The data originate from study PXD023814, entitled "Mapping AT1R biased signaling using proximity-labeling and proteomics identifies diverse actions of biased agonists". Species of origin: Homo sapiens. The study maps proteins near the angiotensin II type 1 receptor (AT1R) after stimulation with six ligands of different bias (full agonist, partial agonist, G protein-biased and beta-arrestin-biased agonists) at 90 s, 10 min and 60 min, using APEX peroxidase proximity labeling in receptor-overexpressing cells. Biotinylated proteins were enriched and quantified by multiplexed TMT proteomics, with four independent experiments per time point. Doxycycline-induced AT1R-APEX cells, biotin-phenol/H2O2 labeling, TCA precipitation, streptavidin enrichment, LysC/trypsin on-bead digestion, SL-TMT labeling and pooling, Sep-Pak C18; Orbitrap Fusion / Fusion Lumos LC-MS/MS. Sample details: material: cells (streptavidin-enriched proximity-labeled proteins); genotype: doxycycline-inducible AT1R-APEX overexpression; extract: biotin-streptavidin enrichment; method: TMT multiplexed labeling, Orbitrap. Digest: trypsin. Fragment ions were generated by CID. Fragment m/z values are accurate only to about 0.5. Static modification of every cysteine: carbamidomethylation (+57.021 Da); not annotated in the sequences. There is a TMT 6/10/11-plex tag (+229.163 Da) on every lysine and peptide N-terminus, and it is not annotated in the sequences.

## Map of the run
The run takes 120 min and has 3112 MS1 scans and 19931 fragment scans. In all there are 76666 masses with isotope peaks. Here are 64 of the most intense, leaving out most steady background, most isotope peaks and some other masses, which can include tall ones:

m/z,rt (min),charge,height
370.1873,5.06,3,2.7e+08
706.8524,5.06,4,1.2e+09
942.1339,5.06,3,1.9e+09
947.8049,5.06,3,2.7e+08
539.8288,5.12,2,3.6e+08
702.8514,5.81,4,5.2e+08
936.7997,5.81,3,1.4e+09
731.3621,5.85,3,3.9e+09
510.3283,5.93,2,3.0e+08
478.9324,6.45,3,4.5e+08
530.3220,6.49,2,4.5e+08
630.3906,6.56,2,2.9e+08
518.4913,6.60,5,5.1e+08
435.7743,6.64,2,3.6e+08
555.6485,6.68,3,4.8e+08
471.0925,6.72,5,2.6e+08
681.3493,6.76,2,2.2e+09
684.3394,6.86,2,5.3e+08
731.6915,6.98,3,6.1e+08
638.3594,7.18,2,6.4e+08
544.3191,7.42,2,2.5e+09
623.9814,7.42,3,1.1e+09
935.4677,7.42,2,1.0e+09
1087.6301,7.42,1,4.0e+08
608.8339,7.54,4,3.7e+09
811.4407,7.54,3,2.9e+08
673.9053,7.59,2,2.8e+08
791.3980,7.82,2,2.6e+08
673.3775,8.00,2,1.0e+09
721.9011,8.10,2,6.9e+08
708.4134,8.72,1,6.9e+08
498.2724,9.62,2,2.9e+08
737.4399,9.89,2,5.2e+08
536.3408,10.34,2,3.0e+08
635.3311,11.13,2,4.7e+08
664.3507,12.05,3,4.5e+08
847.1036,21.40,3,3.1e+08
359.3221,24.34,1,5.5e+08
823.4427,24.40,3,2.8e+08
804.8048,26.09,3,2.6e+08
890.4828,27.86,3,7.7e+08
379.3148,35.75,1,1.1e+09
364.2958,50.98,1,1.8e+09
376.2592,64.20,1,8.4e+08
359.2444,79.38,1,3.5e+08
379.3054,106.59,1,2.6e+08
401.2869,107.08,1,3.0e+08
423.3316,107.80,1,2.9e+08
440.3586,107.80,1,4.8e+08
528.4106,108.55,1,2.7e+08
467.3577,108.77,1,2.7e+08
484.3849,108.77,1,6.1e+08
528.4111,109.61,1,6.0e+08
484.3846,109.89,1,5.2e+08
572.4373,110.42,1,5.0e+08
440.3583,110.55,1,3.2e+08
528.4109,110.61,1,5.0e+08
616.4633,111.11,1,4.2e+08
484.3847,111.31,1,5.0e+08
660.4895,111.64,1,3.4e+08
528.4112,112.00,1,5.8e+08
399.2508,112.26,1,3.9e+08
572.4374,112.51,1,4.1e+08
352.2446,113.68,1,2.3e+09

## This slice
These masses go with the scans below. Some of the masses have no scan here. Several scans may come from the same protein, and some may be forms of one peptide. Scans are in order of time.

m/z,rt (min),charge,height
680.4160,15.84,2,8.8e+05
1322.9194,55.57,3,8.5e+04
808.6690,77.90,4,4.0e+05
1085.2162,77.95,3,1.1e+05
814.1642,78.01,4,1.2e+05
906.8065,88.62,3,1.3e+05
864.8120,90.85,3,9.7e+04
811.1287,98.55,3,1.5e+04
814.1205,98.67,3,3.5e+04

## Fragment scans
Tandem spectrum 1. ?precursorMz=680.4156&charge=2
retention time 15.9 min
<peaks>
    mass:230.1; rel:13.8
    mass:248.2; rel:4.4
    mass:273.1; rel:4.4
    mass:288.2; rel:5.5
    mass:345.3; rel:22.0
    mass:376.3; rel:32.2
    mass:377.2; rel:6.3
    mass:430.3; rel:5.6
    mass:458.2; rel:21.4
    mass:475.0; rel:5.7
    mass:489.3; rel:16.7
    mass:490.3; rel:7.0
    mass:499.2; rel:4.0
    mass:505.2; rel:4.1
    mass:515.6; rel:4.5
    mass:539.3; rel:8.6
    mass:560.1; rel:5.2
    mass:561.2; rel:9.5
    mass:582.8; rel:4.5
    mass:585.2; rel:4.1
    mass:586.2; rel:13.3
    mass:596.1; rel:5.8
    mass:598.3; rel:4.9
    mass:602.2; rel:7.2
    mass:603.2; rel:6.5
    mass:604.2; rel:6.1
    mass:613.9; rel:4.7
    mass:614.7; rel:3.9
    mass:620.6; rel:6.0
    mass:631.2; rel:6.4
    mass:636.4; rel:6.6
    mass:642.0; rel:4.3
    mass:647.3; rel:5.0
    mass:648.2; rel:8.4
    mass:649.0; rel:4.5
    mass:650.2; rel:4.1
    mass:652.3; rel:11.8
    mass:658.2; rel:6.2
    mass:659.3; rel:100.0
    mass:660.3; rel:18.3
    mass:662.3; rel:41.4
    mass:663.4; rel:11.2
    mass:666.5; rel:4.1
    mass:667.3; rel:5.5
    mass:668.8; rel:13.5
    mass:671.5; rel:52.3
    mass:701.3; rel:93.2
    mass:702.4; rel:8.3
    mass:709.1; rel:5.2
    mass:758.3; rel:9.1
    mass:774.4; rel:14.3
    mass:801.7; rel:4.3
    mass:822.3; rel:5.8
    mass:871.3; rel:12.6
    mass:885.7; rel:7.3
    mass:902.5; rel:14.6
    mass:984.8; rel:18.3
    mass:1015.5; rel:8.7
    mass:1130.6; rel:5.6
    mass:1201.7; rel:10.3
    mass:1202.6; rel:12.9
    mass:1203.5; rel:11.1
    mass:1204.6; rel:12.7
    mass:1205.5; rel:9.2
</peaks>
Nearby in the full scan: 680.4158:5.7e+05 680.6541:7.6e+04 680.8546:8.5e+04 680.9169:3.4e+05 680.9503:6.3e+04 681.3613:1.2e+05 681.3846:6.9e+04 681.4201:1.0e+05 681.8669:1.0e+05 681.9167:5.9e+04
Proposed sequence: DIQDGLLK (secure, 99%)
From: Serine/threonine-protein kinase mTOR (MTOR, P42345)
Explained peaks: 345.3 is b1, 376.3 is y1, 377.2 is y1 13C, 430.3 is a2, 458.2 is b2, 489.3 is y2, 490.3 is y2 13C, 586.2 is b3, 602.2 is y3, 659.3 is y4, 660.3 is y4 13C, 671.5 is precursor-18^2, 701.3 is b4, 702.4 is b4 13C, 758.3 is b5, 774.4 is y5, 871.3 is b6, 902.5 is y6, 1015.5 is y7

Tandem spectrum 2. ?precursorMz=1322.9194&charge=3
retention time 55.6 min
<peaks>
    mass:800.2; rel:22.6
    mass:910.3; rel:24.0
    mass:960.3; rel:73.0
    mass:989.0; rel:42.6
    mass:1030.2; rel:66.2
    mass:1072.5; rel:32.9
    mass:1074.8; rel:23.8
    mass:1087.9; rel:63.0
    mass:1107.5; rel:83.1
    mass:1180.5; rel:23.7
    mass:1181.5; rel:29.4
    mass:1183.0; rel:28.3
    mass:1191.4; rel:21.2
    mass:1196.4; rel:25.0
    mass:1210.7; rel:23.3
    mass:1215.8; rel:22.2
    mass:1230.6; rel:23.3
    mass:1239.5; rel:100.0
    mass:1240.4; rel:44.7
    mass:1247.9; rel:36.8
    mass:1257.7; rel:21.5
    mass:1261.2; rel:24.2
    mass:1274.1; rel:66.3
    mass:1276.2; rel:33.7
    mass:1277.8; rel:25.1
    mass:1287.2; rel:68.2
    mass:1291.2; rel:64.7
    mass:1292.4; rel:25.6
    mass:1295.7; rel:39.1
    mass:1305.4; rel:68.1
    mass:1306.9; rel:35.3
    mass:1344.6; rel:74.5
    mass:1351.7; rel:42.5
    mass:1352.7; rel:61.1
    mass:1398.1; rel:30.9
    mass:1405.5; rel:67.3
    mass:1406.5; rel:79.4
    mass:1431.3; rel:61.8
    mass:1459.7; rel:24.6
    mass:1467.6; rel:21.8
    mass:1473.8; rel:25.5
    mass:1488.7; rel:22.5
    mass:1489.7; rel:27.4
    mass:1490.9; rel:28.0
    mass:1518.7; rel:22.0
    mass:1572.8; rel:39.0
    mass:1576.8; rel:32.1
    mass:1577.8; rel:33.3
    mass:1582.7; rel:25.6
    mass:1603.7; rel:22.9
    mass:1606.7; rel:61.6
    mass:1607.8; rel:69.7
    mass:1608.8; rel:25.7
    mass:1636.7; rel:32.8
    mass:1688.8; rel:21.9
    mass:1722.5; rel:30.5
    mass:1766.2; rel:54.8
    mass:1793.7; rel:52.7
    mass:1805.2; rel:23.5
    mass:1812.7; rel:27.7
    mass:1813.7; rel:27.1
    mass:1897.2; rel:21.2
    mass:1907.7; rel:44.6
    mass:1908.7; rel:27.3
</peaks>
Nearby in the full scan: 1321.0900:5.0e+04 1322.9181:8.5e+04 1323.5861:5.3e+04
Proposed sequence: LEITNCFPFPQHTEDDADFDEVQYQMEMMR isolated at M+1 (probable, 90%)
From: Eukaryotic translation initiation factor 3 subunit H (EIF3H, O15372)
Explained peaks: 1030.2 is b15^2, 1087.9 is b16^2, 1107.5 is b7, 1180.5 is b18^2, 1344.6 is y10, 1351.7 is b9, 1459.7 is y11, 1489.7 is b23^2, 1576.8 is b11, 1577.8 is b11 13C, 1606.7 is y12, 1607.8 is y12 13C, 1812.7 is y29^2, 1907.7 is y15, 1908.7 is y15 13C

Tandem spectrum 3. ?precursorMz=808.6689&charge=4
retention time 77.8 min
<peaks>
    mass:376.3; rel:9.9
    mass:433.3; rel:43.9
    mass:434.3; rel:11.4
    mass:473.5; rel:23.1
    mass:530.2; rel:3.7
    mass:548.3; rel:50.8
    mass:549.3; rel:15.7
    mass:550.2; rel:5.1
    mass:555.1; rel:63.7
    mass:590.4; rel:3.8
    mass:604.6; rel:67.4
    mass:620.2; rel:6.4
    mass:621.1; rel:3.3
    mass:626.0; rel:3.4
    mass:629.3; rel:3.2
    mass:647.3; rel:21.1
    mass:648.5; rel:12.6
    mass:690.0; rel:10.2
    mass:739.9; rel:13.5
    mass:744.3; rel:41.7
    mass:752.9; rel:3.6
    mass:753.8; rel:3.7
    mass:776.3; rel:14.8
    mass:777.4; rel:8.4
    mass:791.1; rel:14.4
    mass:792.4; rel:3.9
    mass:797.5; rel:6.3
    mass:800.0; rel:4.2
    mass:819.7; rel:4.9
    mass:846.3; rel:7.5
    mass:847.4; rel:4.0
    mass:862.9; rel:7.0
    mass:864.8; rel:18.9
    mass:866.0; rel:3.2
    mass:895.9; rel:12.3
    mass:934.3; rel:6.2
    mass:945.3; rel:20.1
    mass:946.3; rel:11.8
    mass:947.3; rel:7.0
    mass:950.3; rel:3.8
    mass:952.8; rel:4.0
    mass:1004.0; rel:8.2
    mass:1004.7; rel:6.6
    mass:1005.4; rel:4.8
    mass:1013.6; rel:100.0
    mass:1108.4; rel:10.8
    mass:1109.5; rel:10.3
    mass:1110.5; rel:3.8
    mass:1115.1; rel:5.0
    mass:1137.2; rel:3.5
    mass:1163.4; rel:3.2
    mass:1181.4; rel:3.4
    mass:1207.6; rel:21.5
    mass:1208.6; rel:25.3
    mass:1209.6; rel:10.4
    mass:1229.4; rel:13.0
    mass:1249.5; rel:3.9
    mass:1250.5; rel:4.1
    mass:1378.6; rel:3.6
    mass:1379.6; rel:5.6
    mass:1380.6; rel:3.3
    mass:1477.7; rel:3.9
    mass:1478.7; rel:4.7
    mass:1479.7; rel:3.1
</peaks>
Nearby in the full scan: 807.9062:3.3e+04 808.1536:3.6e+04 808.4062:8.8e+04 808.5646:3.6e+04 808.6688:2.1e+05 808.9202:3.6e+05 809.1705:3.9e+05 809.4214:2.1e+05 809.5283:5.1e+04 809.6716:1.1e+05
Proposed sequence: DQFPEVYVPTVFENYVADIEVDGK (secure, 99%)
From: Transforming protein RhoA (RHOA, P61586)
Explained peaks: 376.3 is y1, 433.3 is y2, 434.3 is y2 13C, 530.2 is y3-18, 548.3 is y3, 549.3 is y3 13C, 620.2 is b3, 621.1 is b3 13C, 629.3 is y4-18, 647.3 is y4, 776.3 is y5, 777.4 is y5 13C, 791.1 is y12^2, 846.3 is b5, 847.4 is b5 13C, 864.8 is y13^2, 945.3 is b6, 946.3 is b6 13C, 1004.0 is y16-18^2, 1108.4 is b7, 1207.6 is b8

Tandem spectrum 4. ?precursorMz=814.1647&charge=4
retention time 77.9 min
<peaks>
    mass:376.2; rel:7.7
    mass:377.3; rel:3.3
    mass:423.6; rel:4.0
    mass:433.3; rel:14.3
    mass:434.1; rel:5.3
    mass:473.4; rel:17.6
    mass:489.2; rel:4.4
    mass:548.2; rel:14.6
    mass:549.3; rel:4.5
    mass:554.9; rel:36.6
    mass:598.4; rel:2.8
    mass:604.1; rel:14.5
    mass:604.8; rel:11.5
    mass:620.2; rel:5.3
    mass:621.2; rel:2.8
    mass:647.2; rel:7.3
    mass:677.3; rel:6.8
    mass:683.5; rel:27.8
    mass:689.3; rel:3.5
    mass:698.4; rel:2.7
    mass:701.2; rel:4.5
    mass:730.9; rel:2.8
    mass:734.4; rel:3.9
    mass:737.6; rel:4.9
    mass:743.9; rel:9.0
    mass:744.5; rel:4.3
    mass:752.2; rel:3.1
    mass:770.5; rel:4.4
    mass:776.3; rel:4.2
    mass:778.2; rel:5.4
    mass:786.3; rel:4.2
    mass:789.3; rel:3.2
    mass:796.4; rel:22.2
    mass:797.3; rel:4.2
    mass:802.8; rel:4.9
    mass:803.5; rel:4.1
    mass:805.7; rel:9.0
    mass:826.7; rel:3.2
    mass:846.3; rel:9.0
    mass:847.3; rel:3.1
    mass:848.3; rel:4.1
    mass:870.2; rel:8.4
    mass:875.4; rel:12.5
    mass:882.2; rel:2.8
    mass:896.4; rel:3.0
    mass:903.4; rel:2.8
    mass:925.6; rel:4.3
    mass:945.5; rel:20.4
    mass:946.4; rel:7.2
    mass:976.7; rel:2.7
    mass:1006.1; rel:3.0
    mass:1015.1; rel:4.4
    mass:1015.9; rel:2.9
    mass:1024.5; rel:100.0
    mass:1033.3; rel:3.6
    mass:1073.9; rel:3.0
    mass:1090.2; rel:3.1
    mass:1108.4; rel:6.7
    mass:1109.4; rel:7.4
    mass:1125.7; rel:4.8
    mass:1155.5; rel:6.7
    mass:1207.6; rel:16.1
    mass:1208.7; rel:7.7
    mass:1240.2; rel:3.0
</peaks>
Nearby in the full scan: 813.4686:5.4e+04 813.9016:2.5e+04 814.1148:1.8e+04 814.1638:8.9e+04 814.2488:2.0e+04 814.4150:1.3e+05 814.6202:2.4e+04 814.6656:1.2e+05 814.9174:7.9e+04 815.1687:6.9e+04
Relative to scan 3, this peptide measures about 21.98 Da heavier. Shared peaks include scan 3's b6, b7, b8, y1, y2, y3, y4 and y5. Moved by the same mass, divided by the ion's charge: that scan's y13^2 to 875.4.
Proposed sequence: DQFPEVYVPTVFENYVADIEVDGK plus a sodium ion in place of a proton (+21.982 Da), site not determined (probable, 90%)
From: Transforming protein RhoA (RHOA, P61586)
Explained peaks: 376.2 is y1, 433.3 is y2, 434.1 is y2 13C, 473.4 is b6^2 or b2, 548.2 is y3, 554.9 is b7^2, 620.2 is b3, 621.2 is b3 13C, 647.2 is y4, 776.3 is y5, 846.3 is b5, 847.3 is b5 13C, 875.4 is y13^2, 945.5 is b6, 946.4 is b6 13C, 1024.5 is y16^2, 1108.4 is b7, 1207.6 is b8, 1208.7 is b8 13C

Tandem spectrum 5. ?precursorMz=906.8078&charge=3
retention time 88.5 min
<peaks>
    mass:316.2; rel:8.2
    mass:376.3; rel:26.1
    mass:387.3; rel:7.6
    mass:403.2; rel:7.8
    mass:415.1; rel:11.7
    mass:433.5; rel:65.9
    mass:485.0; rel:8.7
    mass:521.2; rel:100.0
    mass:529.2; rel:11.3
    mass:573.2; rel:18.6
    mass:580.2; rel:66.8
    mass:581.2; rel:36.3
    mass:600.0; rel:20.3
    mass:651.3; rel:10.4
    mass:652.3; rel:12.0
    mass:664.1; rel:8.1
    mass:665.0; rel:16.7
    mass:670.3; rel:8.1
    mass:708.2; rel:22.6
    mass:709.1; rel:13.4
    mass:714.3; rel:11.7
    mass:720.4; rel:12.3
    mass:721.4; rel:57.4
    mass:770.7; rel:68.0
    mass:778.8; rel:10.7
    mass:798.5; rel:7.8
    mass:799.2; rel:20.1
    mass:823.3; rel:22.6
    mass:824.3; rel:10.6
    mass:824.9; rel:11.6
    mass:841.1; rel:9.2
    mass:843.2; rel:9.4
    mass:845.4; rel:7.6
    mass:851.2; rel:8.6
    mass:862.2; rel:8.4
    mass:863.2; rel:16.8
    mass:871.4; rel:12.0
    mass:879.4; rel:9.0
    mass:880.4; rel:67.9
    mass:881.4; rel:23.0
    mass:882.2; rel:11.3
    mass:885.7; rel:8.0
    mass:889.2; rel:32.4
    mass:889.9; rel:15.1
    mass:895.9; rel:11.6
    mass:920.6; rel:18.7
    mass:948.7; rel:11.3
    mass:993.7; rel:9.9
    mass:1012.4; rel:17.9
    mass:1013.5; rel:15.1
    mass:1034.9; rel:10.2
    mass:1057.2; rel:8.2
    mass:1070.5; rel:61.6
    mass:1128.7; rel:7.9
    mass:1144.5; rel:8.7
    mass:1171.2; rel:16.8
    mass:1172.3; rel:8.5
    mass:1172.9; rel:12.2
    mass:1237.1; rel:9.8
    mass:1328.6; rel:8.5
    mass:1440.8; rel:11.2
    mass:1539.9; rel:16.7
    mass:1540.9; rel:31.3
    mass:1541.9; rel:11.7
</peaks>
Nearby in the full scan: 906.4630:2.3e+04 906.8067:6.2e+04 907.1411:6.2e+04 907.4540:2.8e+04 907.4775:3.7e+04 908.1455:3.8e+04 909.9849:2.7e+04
Proposed sequence: DLDPNEVWEIVGELGDGAFGK (secure, 99%)
From: Serine/threonine-protein kinase 10 (STK10, O94804)
Explained peaks: 376.3 is y1, 403.2 is y6-18^2, 415.1 is y2-18, 573.2 is b3, 580.2 is y3, 651.3 is y4, 652.3 is b4-18, 670.3 is b4, 770.7 is b11^2, 823.3 is y6, 824.3 is y6 13C, 880.4 is y7, 881.4 is y7 13C, 948.7 is b15^2, 1012.4 is b7, 1034.9 is b17^2, 1070.5 is b18^2, 1440.8 is b10

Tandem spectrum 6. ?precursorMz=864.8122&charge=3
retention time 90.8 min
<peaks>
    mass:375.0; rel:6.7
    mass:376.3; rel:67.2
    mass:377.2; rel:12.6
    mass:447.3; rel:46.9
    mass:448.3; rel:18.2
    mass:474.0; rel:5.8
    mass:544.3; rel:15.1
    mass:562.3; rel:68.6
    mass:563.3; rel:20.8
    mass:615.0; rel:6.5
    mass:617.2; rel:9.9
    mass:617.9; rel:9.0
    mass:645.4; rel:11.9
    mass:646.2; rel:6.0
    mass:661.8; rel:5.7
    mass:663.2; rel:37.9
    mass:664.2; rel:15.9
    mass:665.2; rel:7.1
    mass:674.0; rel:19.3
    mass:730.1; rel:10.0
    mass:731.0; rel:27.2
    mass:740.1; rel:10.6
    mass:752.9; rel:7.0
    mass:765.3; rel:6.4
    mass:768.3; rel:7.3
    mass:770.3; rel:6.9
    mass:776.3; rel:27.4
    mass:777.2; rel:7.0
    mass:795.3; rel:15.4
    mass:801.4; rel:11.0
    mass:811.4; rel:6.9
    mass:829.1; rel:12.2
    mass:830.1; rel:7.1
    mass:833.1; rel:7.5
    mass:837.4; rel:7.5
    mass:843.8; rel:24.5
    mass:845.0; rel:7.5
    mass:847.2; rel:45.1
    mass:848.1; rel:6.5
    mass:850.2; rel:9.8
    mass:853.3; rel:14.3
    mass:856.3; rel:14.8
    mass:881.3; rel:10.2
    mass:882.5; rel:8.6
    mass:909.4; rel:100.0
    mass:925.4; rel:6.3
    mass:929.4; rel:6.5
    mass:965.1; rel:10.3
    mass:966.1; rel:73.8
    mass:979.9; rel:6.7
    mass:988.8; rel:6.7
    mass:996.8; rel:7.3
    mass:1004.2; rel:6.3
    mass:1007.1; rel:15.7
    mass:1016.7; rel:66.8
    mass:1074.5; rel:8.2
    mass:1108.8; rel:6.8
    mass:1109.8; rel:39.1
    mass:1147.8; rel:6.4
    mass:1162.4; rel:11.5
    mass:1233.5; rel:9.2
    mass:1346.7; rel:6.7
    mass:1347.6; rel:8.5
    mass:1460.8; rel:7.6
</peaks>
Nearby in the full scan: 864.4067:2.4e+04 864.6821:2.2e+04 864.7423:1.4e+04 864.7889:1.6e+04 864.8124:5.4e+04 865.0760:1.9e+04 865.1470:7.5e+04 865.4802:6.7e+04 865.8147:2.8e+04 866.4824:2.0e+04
Proposed sequence: SYGSQEPLAALLEEVITDAK (secure, 99%)
From: DEP domain-containing protein 1B (DEPDC1B, Q8WUY9)
Explained peaks: 376.3 is y1, 377.2 is y1 13C, 447.3 is y2, 448.3 is y2 13C, 544.3 is y3-18, 562.3 is y3, 563.3 is y3 13C, 617.2 is b10^2, 645.4 is y4-18, 663.2 is y4, 664.2 is y4 13C, 674.0 is b11^2, 776.3 is y5, 777.2 is y5 13C, 795.3 is b13^2, 853.3 is a6, 856.3 is y14^2, 881.3 is b6, 909.4 is b15^2, 1007.1 is b17-18^2, 1074.5 is b8-17, 1162.4 is b9, 1233.5 is b10, 1346.7 is b11

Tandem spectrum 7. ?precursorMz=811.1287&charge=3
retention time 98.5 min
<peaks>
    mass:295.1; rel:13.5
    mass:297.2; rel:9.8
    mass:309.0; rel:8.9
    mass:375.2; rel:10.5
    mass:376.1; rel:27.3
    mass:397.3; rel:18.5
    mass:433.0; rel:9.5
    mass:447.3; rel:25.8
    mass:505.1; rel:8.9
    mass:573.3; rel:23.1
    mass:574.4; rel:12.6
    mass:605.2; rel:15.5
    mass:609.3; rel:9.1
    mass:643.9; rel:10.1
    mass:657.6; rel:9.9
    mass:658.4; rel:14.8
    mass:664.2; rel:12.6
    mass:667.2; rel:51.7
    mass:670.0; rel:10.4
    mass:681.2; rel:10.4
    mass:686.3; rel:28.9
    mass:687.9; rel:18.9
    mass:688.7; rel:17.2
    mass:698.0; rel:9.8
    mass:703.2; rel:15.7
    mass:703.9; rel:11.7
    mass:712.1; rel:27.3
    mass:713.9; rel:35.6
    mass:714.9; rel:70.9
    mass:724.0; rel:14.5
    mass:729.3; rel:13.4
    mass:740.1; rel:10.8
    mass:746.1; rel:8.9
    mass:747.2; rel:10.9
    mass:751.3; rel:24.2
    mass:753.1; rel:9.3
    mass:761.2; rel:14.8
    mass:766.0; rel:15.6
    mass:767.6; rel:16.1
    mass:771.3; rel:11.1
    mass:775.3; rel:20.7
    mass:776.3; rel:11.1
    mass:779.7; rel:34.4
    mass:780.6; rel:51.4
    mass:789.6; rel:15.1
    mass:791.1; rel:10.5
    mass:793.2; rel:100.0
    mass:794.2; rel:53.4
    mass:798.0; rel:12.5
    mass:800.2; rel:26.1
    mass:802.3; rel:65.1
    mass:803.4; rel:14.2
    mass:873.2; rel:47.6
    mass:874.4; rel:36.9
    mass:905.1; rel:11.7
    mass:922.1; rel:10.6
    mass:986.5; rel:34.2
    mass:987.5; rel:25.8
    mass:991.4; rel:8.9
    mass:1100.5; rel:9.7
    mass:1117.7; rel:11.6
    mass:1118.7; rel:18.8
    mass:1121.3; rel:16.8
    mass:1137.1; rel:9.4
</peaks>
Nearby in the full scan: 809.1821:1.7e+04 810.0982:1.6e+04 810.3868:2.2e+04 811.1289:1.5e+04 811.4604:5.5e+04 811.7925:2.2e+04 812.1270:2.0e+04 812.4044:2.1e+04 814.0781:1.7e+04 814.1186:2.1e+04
Proposed sequence: VMQLFGLVNTLLANDPTSLR (probable, 90%)
From: Serine/threonine-protein kinase mTOR (MTOR, P42345)
Explained peaks: 375.2 is y3, 573.3 is y5, 667.2 is b10^2, 779.7 is b12^2, 802.3 is y7, 803.4 is y7 13C, 986.5 is y9, 987.5 is y9 13C, 1117.7 is b8

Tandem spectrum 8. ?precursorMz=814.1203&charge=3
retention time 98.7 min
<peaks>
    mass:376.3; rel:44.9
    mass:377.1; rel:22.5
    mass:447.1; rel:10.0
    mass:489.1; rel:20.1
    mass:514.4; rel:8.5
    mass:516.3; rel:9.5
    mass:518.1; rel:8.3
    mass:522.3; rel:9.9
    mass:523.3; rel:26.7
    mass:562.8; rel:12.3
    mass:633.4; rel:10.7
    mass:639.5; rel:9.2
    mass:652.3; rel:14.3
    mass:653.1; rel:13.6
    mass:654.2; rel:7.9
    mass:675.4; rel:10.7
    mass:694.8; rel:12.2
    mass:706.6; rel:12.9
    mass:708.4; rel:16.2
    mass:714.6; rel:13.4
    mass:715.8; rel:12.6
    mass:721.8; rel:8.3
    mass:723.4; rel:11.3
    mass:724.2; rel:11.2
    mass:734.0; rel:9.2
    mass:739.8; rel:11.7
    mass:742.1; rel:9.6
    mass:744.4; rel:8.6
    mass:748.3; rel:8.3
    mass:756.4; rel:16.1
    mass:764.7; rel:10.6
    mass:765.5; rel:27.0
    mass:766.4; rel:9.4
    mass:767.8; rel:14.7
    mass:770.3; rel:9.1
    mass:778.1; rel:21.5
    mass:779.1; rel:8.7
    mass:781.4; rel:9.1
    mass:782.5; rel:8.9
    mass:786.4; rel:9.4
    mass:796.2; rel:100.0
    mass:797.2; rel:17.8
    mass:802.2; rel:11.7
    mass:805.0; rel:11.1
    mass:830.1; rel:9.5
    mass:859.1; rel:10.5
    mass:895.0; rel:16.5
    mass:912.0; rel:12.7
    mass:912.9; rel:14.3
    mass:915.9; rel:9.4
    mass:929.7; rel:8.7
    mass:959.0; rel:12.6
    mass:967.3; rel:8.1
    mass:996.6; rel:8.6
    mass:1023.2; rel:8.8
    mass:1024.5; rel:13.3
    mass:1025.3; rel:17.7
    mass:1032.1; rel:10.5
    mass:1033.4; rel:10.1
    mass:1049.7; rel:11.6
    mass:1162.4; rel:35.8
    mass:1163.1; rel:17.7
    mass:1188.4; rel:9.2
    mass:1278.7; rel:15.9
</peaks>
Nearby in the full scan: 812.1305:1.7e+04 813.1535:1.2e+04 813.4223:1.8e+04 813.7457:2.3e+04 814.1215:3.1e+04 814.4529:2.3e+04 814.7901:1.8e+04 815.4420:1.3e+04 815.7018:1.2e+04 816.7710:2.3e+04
Proposed sequence: YNFFTFLPGVLFNQFK (secure, 99%)
From: Probable phospholipid-transporting ATPase IIA (ATP9A, O75110)
Explained peaks: 376.3 is y1, 489.1 is b2-18, 523.3 is y2, 708.4 is b10^2, 765.5 is y4, 766.4 is y4 13C, 1162.4 is b7, 1278.7 is y9

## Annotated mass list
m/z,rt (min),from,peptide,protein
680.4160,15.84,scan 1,DIQDGLLK,MTOR
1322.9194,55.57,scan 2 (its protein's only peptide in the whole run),LEITNCFPFPQHTEDDADFDEVQYQMEMMR isolated at M+1,EIF3H (rests on one peptide)
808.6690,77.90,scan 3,DQFPEVYVPTVFENYVADIEVDGK,RHOA
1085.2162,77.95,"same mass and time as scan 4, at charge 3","DQFPEVYVPTVFENYVADIEVDGK, carrying a sodium ion in place of a proton (+21.982 Da) at an undetermined site",RHOA
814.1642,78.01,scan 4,DQFPEVYVPTVFENYVADIEVDGK with a sodium ion in place of a proton (+21.982 Da); the site is not settled,RHOA
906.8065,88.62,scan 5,DLDPNEVWEIVGELGDGAFGK,STK10
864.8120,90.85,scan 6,SYGSQEPLAALLEEVITDAK,DEPDC1B
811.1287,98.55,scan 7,VMQLFGLVNTLLANDPTSLR,MTOR
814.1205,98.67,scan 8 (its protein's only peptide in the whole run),YNFFTFLPGVLFNQFK,ATP9A (rests on one peptide)

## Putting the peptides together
- Scans 1 and 7: 2 peptides of Serine/threonine-protein kinase mTOR (MTOR, P42345). These scans cover residues 534-541 and 2198-2217 of its 2549 residues.